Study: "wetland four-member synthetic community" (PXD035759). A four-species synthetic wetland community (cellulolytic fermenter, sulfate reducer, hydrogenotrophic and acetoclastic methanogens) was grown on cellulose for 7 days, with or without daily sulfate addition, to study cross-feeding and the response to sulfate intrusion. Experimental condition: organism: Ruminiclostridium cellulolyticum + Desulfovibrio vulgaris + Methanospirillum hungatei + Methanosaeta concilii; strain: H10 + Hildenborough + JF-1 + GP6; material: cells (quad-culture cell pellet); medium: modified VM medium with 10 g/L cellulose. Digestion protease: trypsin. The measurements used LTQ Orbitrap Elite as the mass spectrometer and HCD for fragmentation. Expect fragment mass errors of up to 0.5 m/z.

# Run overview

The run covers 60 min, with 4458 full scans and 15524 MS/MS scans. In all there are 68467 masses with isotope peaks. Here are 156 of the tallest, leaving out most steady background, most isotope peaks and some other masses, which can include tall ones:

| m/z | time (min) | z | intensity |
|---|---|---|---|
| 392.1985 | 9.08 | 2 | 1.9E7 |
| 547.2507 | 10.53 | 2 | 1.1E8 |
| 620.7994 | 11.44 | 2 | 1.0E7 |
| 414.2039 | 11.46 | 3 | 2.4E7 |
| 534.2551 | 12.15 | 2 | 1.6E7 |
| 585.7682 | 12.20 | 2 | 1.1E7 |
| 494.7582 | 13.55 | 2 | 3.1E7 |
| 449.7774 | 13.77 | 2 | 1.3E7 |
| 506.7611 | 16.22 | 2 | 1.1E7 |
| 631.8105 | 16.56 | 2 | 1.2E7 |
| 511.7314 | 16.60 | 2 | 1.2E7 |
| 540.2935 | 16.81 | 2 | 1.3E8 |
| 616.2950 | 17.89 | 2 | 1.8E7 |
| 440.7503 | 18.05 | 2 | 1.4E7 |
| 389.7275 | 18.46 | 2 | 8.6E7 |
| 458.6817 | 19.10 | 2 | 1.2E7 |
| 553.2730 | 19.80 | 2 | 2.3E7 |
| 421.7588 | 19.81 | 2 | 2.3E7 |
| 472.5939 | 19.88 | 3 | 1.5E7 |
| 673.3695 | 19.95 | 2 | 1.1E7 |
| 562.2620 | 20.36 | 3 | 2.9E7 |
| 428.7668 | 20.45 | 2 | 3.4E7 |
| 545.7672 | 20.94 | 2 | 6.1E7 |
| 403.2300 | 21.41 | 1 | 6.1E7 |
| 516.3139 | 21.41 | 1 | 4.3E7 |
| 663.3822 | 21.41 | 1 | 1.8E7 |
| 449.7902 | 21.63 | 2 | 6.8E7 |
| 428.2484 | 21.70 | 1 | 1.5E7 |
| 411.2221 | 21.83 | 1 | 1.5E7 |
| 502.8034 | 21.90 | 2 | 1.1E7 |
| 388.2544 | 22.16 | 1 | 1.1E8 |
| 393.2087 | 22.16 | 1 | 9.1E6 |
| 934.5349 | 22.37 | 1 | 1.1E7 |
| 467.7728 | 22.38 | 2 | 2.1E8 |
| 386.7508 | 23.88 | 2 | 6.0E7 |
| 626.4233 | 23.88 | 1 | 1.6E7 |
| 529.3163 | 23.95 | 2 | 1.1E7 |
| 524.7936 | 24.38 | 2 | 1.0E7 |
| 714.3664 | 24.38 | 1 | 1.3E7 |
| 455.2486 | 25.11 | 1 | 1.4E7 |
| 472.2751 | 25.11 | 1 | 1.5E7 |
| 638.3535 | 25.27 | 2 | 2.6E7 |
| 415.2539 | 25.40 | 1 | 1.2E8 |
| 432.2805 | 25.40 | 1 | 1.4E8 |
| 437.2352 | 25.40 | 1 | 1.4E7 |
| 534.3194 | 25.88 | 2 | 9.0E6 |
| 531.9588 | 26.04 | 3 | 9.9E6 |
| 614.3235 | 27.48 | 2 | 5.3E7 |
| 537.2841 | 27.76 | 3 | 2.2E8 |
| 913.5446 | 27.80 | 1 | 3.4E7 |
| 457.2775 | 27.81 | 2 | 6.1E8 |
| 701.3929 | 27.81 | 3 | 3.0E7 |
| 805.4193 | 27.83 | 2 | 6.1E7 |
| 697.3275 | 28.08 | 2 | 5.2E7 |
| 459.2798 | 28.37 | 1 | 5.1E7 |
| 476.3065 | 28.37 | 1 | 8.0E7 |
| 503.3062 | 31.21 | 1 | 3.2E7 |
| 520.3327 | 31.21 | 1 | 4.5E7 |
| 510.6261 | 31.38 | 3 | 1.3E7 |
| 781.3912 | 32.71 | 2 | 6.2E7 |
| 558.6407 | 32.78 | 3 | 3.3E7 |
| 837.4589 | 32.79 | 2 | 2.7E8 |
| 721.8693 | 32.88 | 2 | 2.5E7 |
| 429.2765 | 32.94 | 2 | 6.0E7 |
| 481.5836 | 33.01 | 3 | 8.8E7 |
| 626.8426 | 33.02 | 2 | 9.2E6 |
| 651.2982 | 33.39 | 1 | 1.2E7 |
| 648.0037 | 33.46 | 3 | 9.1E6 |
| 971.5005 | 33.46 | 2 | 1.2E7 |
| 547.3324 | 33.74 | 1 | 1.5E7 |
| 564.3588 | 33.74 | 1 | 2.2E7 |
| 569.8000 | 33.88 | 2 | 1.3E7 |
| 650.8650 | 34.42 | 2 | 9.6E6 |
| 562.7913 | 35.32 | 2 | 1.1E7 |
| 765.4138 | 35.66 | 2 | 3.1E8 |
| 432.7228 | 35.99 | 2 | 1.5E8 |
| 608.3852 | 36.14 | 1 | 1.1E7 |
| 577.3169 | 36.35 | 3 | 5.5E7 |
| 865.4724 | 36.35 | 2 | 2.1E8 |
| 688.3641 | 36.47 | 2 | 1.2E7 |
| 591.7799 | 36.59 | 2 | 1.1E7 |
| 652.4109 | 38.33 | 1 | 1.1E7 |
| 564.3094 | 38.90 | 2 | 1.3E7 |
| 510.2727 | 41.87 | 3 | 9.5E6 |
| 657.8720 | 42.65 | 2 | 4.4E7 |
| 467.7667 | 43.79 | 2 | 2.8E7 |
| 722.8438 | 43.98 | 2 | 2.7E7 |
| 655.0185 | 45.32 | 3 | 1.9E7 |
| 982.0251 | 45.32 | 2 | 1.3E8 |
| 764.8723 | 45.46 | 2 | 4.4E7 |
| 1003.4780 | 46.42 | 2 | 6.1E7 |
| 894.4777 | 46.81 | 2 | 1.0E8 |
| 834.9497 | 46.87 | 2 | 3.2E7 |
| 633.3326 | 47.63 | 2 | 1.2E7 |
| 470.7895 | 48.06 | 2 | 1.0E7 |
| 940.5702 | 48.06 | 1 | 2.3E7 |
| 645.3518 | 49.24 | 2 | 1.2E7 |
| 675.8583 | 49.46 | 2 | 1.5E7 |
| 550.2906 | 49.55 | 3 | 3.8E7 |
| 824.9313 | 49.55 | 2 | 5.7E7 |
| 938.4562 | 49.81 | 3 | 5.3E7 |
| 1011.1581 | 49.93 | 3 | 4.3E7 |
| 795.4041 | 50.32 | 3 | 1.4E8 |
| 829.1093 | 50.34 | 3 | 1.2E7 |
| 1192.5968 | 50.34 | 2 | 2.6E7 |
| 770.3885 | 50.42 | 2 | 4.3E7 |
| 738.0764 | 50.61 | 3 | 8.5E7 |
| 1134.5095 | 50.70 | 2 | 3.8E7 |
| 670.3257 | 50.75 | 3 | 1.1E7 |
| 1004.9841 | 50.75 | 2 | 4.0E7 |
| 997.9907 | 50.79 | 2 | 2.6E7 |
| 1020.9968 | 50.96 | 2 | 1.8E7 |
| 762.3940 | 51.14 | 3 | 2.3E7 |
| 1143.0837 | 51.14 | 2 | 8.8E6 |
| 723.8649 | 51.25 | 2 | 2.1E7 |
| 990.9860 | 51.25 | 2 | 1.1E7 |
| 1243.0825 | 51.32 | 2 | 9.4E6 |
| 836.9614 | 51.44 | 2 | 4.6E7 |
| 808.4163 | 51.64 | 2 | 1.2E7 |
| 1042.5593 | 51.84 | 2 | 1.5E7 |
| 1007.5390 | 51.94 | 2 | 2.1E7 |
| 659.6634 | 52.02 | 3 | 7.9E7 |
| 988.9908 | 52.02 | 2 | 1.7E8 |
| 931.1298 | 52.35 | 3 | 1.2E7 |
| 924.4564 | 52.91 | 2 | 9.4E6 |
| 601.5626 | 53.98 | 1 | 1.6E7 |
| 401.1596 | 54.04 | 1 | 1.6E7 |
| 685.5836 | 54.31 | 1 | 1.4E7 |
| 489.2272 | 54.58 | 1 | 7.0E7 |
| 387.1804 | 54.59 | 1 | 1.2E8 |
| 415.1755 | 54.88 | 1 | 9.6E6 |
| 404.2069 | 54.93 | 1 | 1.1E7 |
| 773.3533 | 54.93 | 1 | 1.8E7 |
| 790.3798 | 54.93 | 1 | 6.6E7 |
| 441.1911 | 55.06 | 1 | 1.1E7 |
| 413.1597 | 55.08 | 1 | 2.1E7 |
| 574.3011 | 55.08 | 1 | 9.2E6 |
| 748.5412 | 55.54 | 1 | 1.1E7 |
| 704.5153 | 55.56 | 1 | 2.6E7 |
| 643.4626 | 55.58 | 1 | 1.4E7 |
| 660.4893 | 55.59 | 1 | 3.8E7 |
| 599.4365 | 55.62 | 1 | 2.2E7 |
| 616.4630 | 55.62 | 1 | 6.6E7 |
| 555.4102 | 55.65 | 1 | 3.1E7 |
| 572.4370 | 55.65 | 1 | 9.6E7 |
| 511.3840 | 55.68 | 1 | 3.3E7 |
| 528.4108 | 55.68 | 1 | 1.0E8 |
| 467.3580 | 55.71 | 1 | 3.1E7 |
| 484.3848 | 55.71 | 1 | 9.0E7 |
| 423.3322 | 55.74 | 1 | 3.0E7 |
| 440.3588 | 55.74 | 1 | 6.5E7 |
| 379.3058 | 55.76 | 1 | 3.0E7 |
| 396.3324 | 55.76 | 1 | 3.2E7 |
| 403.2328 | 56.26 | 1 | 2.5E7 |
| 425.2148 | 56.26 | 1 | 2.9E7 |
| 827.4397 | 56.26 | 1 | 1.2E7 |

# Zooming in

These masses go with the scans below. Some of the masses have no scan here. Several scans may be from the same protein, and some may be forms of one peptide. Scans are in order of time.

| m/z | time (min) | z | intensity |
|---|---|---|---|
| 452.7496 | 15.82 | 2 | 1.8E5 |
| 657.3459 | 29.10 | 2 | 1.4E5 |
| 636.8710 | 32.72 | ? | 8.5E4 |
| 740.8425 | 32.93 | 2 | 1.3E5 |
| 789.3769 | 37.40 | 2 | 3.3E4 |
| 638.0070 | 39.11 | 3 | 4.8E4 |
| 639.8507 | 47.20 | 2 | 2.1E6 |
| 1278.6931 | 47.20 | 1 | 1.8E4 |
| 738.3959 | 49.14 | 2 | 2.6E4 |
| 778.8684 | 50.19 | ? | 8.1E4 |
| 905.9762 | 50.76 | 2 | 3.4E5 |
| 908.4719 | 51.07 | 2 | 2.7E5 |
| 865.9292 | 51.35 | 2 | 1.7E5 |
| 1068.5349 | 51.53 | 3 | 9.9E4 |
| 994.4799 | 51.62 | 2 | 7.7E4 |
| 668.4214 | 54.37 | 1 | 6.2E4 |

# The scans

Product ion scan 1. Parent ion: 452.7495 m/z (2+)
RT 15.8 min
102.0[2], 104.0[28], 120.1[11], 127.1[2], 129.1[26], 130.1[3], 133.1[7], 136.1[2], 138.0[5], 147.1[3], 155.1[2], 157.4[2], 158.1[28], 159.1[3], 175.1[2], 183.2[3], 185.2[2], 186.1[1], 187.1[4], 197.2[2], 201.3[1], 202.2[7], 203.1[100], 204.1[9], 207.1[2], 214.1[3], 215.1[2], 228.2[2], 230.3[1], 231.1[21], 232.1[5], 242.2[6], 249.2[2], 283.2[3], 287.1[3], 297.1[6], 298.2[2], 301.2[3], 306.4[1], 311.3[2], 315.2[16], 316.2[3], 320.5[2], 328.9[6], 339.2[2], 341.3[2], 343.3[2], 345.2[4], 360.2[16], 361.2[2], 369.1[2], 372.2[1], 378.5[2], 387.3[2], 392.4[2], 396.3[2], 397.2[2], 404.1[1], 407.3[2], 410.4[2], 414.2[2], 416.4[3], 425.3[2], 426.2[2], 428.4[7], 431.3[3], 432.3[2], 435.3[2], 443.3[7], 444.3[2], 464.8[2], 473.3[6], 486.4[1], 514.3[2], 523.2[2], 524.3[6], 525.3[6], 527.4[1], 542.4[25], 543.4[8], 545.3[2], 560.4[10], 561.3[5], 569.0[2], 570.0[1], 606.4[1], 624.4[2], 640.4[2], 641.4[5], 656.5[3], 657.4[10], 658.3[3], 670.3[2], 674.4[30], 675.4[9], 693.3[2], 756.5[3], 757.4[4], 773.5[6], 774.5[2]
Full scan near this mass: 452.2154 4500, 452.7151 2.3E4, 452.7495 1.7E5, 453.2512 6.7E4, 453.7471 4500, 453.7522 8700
Top hit: MVNSLKVN, 0.99
From: PsbP C-terminal domain-containing protein (Ccel_1884, B8I389)
Peak identities:
y1: 133.1
a2: 203.1
b2: 231.1
y3-NH3: 343.3
b3: 345.2
y3: 360.2
y3 M+1: 361.2
b4-H2O: 414.2
y4: 473.3
y5-H2O: 542.4
y5: 560.4
y5 M+1: 561.3
y6-NH3: 657.4
y6-NH3 M+1: 658.3
y6: 674.4
y6 M+1: 675.4
y7-NH3: 756.5
y7: 773.5
y7 M+1: 774.5

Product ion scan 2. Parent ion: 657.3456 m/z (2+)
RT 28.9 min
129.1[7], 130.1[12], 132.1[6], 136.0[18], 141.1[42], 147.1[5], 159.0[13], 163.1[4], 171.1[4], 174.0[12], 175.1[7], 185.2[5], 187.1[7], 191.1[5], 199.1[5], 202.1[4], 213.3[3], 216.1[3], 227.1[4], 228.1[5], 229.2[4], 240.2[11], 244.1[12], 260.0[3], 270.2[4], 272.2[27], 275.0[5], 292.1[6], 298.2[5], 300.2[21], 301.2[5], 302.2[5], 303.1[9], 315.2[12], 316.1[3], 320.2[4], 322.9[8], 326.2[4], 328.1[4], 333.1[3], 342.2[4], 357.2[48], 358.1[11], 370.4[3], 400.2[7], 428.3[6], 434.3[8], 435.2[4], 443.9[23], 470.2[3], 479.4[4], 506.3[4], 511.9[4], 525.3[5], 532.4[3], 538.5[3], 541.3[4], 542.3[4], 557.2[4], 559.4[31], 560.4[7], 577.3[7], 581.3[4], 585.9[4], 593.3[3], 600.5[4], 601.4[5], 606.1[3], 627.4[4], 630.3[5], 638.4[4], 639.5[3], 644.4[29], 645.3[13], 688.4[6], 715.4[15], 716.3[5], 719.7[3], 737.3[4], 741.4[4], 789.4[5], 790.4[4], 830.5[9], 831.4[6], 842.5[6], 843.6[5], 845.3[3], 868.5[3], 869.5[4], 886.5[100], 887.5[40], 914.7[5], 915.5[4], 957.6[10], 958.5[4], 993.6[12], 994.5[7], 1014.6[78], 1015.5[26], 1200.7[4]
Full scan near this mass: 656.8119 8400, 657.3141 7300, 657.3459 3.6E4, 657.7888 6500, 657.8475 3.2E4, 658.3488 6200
Top hit: IWGAPTEPSVTR, 0.99
From: cellulase (Ccel_1298, B8I0S8)
Peak identities:
immonium W: 159.0
y1: 175.1
a2: 272.2
b2: 300.2
b3: 357.2
b3 M+1: 358.1
a4: 400.2
b4: 428.3
y8^2: 443.9
b5: 525.3
y5-NH3: 542.3
y5: 559.4
y5 M+1: 560.4
y6: 688.4
y7: 789.4
y8-H2O: 868.5
y8-NH3: 869.5
y8: 886.5
y8 M+1: 887.5
y9: 957.6
y9 M+1: 958.5
y10: 1014.6
y10 M+1: 1015.5
y11: 1200.7

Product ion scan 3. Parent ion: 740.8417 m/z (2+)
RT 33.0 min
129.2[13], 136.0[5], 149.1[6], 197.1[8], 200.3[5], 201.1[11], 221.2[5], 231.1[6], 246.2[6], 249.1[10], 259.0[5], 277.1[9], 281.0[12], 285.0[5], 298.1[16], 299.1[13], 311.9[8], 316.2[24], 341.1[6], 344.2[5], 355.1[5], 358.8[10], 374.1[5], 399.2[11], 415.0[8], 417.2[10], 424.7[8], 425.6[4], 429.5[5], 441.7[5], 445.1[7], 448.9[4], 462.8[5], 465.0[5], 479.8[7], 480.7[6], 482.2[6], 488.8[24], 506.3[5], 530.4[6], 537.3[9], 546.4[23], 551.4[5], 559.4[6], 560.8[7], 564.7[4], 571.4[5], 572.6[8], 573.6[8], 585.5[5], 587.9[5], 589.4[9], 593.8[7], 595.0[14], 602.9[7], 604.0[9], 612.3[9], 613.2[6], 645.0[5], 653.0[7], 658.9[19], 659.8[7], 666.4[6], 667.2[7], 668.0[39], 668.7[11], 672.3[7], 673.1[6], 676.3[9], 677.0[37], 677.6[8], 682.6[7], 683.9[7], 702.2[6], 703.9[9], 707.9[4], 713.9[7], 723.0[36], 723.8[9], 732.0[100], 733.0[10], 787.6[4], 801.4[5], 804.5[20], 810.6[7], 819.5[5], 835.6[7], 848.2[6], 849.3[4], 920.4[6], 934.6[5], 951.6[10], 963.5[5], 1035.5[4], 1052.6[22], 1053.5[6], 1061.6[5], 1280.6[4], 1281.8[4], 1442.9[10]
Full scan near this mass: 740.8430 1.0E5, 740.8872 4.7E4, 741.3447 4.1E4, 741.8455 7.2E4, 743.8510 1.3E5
Top hit: no peptide assigned

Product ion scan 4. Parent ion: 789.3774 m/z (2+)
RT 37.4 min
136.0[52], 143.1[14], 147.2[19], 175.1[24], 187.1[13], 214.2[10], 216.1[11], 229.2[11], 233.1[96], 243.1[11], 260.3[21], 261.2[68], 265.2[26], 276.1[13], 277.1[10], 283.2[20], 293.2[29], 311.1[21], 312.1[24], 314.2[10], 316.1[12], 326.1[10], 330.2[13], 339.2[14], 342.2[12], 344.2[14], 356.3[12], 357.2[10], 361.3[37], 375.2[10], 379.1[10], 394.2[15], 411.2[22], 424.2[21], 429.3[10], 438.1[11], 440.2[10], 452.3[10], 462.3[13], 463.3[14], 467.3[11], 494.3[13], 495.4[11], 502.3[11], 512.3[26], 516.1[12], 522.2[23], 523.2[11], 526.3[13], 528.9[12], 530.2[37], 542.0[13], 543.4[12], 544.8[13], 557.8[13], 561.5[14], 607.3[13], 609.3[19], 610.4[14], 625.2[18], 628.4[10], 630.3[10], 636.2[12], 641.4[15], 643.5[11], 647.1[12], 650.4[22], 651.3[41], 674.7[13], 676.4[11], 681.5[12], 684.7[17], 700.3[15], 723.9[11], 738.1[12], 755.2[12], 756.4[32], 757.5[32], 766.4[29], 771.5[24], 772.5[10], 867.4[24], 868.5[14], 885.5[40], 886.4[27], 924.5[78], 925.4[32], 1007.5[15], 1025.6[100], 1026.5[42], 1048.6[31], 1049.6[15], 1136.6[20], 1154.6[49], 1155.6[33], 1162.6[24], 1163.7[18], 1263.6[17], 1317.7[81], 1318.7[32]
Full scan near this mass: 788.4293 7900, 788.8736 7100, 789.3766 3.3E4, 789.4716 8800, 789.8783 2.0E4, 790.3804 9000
Top hit: LFYETGTDEAYIR, 0.99
From: cellulase (Ccel_1298, B8I0S8)
Peak identities:
immonium Y: 136.0
y1: 175.1
a2: 233.1
b2-H2O: 243.1
b2: 261.2
b3: 424.2
y4: 522.2
y5: 651.3
y6: 766.4
y7: 867.4
y7 M+1: 868.5
y8: 924.5
y8 M+1: 925.4
y9-H2O: 1007.5
y9: 1025.6
y9 M+1: 1026.5
y10-H2O: 1136.6
y10: 1154.6
y10 M+1: 1155.6
y11: 1317.7
y11 M+1: 1318.7

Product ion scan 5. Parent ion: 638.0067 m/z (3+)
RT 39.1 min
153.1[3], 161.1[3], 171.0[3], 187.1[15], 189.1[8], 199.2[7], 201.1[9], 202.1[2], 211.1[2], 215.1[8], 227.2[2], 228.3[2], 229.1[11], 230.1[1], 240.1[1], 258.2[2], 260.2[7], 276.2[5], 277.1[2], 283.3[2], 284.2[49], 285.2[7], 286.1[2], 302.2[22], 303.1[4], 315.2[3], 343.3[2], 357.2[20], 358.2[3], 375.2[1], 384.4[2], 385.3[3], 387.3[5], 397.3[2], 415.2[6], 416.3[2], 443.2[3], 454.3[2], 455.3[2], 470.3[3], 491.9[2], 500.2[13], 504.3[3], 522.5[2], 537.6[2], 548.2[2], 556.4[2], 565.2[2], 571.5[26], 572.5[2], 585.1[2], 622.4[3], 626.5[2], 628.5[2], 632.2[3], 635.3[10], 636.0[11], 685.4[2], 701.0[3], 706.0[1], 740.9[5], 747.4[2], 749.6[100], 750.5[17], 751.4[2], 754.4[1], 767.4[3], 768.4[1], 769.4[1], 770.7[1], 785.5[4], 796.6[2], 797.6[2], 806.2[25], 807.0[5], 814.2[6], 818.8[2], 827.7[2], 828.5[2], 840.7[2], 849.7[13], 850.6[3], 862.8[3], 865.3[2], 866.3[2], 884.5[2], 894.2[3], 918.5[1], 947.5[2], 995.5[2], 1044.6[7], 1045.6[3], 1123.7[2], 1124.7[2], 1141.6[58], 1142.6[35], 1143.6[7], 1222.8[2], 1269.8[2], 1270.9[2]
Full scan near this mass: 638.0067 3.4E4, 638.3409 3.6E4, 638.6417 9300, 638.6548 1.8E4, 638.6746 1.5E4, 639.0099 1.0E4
Top hit: STIIPMKPPSLNEVEEK, 0.99
From: ATP-dependent RNA helicase CshA (Ccel_2488, B8I651)
Peak identities:
a2: 161.1
b2-H2O: 171.0
b2: 189.1
y2: 276.2
b3-H2O: 284.2
b3: 302.2
b4: 415.2
b4 M+1: 416.3
y13^3: 500.2
y4: 504.3
y10^2: 571.5
y11^2: 635.3
y12^2: 701.0
y13^2: 749.6
y14^2: 806.2
y9: 1044.6
y9 M+1: 1045.6
y10: 1141.6
y10 M+1: 1142.6

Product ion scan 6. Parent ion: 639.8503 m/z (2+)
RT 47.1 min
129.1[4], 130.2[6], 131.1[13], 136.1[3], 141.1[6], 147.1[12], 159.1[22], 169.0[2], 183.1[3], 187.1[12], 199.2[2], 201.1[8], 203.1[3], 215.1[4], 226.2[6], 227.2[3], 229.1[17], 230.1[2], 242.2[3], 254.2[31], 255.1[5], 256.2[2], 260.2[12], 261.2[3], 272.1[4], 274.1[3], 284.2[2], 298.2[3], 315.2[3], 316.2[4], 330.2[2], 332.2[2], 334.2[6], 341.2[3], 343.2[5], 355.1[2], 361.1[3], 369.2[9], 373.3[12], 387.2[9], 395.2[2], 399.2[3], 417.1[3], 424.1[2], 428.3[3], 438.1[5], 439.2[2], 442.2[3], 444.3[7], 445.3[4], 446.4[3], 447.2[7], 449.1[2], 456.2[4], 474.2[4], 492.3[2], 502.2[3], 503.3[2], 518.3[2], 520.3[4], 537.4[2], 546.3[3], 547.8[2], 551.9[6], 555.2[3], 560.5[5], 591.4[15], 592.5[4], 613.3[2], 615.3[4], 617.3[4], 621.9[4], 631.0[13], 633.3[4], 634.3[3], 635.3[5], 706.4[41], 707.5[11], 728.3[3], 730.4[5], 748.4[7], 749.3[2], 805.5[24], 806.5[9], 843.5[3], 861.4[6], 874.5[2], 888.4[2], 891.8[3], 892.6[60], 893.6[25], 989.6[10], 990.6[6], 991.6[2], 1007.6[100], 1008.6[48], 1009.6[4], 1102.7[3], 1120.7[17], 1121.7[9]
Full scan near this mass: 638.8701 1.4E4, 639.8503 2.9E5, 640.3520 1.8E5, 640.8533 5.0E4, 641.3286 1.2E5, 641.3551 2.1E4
Top hit: GTIDSVDFALLK, 0.99
From: cellulase (Ccel_1298, B8I0S8)
Peak identities:
y1-H2O: 129.1
a2: 131.1
b2-H2O: 141.1
y1: 147.1
b2: 159.1
y2-H2O: 242.2
b3-H2O: 254.2
y2: 260.2
b3: 272.1
b4-H2O: 369.2
y3: 373.3
b4: 387.2
y4: 444.3
b5-H2O: 456.2
b5: 474.2
b6-H2O: 555.2
y5: 591.4
y5 M+1: 592.5
precursor-H2O^2: 631.0
y6: 706.4
y6 M+1: 707.5
y7: 805.5
y7 M+1: 806.5
y8-H2O: 874.5
b9-H2O: 888.4
y8: 892.6
y8 M+1: 893.6
y9-H2O: 989.6
y9: 1007.6
y9 M+1: 1008.6
y10: 1120.7
y10 M+1: 1121.7

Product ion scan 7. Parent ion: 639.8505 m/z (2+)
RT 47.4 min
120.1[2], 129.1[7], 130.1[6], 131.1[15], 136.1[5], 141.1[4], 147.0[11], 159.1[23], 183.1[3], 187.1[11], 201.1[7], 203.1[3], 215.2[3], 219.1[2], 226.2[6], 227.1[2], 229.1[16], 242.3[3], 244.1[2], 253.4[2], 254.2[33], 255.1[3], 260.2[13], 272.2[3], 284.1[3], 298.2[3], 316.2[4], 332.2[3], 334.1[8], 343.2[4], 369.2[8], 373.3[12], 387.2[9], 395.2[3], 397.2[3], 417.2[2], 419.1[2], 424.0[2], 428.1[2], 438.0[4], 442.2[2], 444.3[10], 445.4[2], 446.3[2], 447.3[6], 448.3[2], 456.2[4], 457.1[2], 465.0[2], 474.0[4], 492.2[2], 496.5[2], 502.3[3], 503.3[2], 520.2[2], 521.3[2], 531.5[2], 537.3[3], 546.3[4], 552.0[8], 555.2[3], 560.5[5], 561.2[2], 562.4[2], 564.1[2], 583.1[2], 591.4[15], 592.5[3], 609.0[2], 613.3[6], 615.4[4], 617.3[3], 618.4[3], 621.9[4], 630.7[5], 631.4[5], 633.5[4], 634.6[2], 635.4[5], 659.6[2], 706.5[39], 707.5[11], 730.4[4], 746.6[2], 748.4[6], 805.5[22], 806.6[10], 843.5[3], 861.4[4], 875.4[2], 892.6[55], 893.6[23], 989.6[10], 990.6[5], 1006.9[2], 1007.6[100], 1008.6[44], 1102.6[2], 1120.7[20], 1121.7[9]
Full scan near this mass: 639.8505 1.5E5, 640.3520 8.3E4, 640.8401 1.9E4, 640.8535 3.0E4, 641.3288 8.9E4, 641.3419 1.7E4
The same precursor as scan 6 and at about the same time. Shared peaks include that scan's y3, y4, y5, y6, y7, y8, y9 and y10.
Top hit: GTIDSVDFALLK, 0.99
From: cellulase (Ccel_1298, B8I0S8)
Peak identities:
immonium F: 120.1
y1-H2O: 129.1
a2: 131.1
b2-H2O: 141.1
y1: 147.0
b2: 159.1
a3: 244.1
b3-H2O: 254.2
y2: 260.2
b3: 272.2
b4-H2O: 369.2
y3: 373.3
b4: 387.2
y4: 444.3
y4 M+1: 445.4
a5: 446.3
b5-H2O: 456.2
b6-H2O: 555.2
y5: 591.4
y5 M+1: 592.5
y6: 706.5
y6 M+1: 707.5
y7: 805.5
y7 M+1: 806.6
y8: 892.6
y8 M+1: 893.6
y9-H2O: 989.6
y9: 1007.6
y9 M+1: 1008.6
y10-H2O: 1102.6
y10: 1120.7
y10 M+1: 1121.7

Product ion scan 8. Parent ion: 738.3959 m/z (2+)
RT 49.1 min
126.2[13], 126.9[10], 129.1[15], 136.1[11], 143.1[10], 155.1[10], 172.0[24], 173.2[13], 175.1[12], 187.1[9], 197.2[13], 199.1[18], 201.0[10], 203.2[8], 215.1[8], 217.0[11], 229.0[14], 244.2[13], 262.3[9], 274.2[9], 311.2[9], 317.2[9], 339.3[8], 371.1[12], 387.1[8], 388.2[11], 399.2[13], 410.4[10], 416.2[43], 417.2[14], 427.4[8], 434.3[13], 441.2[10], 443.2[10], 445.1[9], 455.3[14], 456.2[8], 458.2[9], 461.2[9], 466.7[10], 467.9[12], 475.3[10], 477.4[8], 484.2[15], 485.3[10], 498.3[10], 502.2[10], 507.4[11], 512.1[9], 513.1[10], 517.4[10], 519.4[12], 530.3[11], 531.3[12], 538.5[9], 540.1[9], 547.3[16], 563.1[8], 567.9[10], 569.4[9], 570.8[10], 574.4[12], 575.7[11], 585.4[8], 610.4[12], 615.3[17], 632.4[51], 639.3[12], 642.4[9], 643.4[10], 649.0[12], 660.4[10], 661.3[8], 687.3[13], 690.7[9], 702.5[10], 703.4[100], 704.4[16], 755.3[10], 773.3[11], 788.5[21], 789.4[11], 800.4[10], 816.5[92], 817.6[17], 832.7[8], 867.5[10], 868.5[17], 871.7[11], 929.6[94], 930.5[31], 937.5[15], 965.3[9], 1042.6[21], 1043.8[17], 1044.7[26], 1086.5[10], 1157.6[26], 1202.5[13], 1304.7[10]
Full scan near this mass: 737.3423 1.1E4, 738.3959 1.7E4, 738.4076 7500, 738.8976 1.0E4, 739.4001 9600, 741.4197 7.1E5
Top hit: GNFDILIATDVAAR, 0.99
From: ATP-dependent RNA helicase CshA (Ccel_2488, B8I651)
Peak identities:
b2-NH3: 155.1
b2: 172.0
y1: 175.1
y3: 317.2
y4-NH3: 399.2
y4: 416.2
b4: 434.3
b5-NH3: 530.3
y5: 531.3
b5: 547.3
y6-NH3: 615.3
y6: 632.4
b6: 660.4
y7: 703.4
y7 M+1: 704.4
b7: 773.3
y8: 816.5
y8 M+1: 817.6
y9: 929.6
y9 M+1: 930.5
y10: 1042.6
y11: 1157.6
y12: 1304.7

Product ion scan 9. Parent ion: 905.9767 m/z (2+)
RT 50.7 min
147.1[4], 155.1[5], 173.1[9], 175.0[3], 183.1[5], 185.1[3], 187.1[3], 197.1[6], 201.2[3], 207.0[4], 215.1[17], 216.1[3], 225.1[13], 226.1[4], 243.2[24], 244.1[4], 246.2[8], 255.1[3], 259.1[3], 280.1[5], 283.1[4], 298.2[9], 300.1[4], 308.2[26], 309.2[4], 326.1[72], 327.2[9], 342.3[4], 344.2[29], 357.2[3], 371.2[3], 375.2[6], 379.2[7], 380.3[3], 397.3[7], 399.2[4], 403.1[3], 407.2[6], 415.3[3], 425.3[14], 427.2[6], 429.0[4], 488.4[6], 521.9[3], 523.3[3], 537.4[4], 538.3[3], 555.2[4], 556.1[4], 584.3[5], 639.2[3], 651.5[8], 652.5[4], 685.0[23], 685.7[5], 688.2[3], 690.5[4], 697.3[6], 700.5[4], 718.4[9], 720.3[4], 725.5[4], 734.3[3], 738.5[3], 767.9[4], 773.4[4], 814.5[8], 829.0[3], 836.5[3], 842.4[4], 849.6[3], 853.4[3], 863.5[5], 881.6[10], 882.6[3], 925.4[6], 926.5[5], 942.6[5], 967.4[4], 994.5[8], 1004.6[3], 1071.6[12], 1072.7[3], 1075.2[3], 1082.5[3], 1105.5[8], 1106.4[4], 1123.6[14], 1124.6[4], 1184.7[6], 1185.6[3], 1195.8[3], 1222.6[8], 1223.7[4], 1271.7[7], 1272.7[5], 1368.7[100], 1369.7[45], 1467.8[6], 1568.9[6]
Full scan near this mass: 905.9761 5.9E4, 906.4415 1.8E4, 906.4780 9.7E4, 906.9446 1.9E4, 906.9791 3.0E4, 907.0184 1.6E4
Top hit: ELTVPSIEQYYLEVK, 0.99
From: ATP-dependent RNA helicase CshA (Ccel_2488, B8I651)
Peak identities:
y1: 147.1
a2: 215.1
b2-H2O: 225.1
b2: 243.2
y2: 246.2
b3-H2O: 326.1
b3: 344.2
y3-H2O: 357.2
y3: 375.2
a4: 415.3
b4-H2O: 425.3
y4: 488.4
y5: 651.5
y5 M+1: 652.5
y11^2: 685.0
y6: 814.5
y7: 942.6
y8: 1071.6
y8 M+1: 1072.7
y9: 1184.7
y9 M+1: 1185.6
y10: 1271.7
y10 M+1: 1272.7
y11: 1368.7
y11 M+1: 1369.7
y12: 1467.8
y13: 1568.9

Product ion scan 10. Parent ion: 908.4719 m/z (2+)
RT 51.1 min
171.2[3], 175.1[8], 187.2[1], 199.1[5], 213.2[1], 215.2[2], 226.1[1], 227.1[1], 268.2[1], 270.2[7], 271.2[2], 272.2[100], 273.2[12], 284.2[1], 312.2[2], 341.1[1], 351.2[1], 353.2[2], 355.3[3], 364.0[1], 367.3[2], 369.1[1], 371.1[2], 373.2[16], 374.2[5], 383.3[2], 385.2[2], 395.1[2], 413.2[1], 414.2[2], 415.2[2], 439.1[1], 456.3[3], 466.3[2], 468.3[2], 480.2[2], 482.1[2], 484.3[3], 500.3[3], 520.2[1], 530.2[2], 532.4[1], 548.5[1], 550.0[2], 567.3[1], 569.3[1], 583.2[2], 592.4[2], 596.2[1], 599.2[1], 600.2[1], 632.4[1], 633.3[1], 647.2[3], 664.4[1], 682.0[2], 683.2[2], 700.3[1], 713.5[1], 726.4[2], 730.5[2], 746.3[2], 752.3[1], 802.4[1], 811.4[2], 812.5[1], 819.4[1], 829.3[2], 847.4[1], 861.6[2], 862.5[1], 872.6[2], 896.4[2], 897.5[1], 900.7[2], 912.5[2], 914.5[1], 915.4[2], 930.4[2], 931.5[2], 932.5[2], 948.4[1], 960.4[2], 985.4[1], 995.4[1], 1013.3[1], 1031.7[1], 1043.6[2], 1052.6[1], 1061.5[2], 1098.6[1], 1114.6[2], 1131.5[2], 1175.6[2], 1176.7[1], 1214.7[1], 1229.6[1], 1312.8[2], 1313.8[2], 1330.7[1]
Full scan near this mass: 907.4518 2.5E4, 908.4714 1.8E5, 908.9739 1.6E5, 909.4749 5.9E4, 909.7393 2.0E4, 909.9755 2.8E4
Top hit: no reliable match

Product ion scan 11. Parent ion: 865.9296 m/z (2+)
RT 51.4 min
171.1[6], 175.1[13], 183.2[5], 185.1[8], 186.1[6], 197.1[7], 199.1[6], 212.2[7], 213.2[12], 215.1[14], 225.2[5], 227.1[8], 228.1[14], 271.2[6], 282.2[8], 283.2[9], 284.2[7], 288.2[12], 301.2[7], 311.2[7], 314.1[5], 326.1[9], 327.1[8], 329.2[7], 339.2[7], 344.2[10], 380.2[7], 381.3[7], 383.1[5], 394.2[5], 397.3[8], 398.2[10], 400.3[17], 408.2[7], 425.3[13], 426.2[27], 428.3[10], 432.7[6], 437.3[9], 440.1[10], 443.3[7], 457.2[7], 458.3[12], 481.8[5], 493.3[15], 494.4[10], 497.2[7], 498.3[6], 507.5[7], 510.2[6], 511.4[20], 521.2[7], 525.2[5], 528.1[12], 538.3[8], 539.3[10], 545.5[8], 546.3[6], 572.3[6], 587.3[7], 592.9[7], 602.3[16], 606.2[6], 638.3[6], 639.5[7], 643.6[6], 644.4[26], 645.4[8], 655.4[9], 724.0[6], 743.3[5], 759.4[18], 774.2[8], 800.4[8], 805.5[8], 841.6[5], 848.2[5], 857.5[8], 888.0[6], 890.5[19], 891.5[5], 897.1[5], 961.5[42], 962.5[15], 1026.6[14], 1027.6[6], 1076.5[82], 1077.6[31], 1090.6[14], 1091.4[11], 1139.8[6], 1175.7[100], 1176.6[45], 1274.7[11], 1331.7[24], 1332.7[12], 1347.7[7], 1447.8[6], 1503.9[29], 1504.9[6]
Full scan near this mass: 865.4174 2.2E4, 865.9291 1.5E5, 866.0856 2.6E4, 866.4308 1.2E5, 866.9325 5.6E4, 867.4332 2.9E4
Top hit: LNGDGVVDAMDWAVLR, 0.99
From: cellulase (Ccel_1298, B8I0S8)
Peak identities:
y1: 175.1
b2: 228.1
y2-NH3: 271.2
y2: 288.2
b4-NH3: 383.1
b4: 400.3
b5-NH3: 440.1
b5: 457.2
y4: 458.3
b6-H2O: 538.3
b6-NH3: 539.3
b7-NH3: 638.3
y5: 644.4
y5 M+1: 645.4
b7: 655.4
y13^2: 724.0
y6: 759.4
y15-H2O^2: 800.4
y7: 890.5
y7 M+1: 891.5
y8: 961.5
y8 M+1: 962.5
y9: 1076.5
y9 M+1: 1077.6
y10: 1175.7
y10 M+1: 1176.6
y11: 1274.7
y12: 1331.7
y12 M+1: 1332.7
y14: 1503.9
y14 M+1: 1504.9

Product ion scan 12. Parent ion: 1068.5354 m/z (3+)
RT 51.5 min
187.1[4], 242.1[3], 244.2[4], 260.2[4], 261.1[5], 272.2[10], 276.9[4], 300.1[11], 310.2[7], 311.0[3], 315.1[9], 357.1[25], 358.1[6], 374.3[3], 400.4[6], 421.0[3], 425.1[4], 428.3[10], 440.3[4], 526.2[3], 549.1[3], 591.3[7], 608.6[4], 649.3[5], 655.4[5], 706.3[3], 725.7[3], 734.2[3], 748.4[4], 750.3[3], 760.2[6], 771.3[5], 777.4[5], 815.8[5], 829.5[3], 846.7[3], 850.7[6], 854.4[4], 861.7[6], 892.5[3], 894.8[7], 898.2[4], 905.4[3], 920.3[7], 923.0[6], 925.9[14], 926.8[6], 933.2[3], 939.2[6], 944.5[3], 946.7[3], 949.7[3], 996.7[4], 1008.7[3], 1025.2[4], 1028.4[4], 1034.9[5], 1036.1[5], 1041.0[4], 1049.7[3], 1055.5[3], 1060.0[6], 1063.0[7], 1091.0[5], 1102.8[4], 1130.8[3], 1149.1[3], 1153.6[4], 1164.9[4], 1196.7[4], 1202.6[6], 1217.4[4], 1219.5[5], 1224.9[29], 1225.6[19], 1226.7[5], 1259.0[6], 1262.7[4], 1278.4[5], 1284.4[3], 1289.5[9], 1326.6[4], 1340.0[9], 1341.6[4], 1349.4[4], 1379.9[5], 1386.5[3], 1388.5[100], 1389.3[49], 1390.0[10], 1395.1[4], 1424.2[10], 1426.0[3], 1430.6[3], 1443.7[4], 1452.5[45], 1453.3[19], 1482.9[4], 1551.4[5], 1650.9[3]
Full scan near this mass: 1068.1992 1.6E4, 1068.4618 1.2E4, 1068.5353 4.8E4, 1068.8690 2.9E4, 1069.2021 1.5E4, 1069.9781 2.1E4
Top hit: IWGAPTEPSVTRGDINDDGTIDSVDFALLK with an M+1 precursor, 0.98
From: cellulase (Ccel_1298, B8I0S8)
Peak identities:
y2: 260.2
a2: 272.2
b2: 300.1
b3: 357.1
b3 M+1: 358.1
b4: 428.3
y5: 591.3
y6: 706.3
y8: 892.5
b17^2: 905.4
y17^2 or y26^3: 925.9
y23^2: 1224.9
y24^2: 1289.5
y25^2: 1340.0
y26^2: 1388.5
y28^2: 1452.5

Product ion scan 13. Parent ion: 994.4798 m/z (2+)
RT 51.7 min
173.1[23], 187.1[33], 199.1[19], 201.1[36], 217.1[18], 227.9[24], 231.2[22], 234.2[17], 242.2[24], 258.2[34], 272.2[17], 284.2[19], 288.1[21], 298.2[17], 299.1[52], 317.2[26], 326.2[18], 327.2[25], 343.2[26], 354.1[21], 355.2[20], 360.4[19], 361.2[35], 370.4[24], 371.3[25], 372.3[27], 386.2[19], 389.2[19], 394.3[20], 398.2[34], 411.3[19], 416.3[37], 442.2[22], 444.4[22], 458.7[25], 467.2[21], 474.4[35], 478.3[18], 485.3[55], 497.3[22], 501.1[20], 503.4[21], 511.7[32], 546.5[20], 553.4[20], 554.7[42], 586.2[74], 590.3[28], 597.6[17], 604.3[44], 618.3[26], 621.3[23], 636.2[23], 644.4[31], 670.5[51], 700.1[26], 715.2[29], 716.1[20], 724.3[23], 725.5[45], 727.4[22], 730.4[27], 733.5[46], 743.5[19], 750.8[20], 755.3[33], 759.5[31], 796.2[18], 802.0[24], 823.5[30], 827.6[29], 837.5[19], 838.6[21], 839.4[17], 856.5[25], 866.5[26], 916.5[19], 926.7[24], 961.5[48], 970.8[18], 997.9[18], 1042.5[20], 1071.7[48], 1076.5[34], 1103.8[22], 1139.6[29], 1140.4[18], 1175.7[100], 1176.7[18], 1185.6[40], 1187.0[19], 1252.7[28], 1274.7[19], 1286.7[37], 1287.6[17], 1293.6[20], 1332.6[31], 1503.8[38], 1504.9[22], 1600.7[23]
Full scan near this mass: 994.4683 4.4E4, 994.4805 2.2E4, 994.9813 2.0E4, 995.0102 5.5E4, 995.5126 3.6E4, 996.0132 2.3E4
Relative to scan 11, this peptide measures about 257.10 Da heavier. The peaks in common include that scan's y5, y6, y8, y9, y10, y11 and y14. Moved by the same mass: scan 11's b2 to 485.3 (b5 here).
Top hit: AADLNGDGVVDAMDWAVLR, 0.99
From: cellulase (Ccel_1298, B8I0S8)
Peak identities:
b3: 258.2
a4: 343.2
y3-NH3: 370.4
b4: 371.3
b5-H2O: 467.2
b5: 485.3
y5: 644.4
y6: 759.5
y8: 961.5
y9: 1076.5
y10: 1175.7
y10 M+1: 1176.7
y11: 1274.7
y14: 1503.8
y14 M+1: 1504.9

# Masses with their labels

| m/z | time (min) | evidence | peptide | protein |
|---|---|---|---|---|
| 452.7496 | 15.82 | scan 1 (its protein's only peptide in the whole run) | MVNSLKVN | PsbP C-terminal domain-containing protein (B8I389) (rests on one peptide) |
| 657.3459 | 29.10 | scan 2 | IWGAPTEPSVTR | cellulase (B8I0S8) |
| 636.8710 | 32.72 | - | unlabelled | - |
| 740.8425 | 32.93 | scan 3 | unlabelled | - |
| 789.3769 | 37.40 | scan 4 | LFYETGTDEAYIR | cellulase (B8I0S8) |
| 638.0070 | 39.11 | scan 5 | STIIPMKPPSLNEVEEK | ATP-dependent RNA helicase CshA (B8I651) |
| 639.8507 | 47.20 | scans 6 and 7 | GTIDSVDFALLK | cellulase (B8I0S8) |
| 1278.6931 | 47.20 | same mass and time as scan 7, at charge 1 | GTIDSVDFALLK | cellulase (B8I0S8) |
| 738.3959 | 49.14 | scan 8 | GNFDILIATDVAAR | ATP-dependent RNA helicase CshA (B8I651) |
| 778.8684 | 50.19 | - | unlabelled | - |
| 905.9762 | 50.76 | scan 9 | ELTVPSIEQYYLEVK | ATP-dependent RNA helicase CshA (B8I651) |
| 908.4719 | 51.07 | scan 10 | unlabelled | - |
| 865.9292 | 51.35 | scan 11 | LNGDGVVDAMDWAVLR | cellulase (B8I0S8) |
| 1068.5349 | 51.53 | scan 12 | IWGAPTEPSVTRGDINDDGTIDSVDFALLK with an M+1 precursor | cellulase (B8I0S8) |
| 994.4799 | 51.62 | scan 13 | AADLNGDGVVDAMDWAVLR | cellulase (B8I0S8) |
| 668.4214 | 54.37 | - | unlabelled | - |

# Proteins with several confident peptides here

- Scans 2, 4, 6, 7, 11, 12 and 13: 6 peptides of cellulase (Ccel_1298, B8I0S8). These scans cover residues 71-83, 405-434 and 449-467 of its 477 residues.
- Scans 5, 8 and 9: 3 peptides of ATP-dependent RNA helicase CshA (Ccel_2488, B8I651). These scans cover residues 212-226, 292-305 and 364-380 of its 565 residues.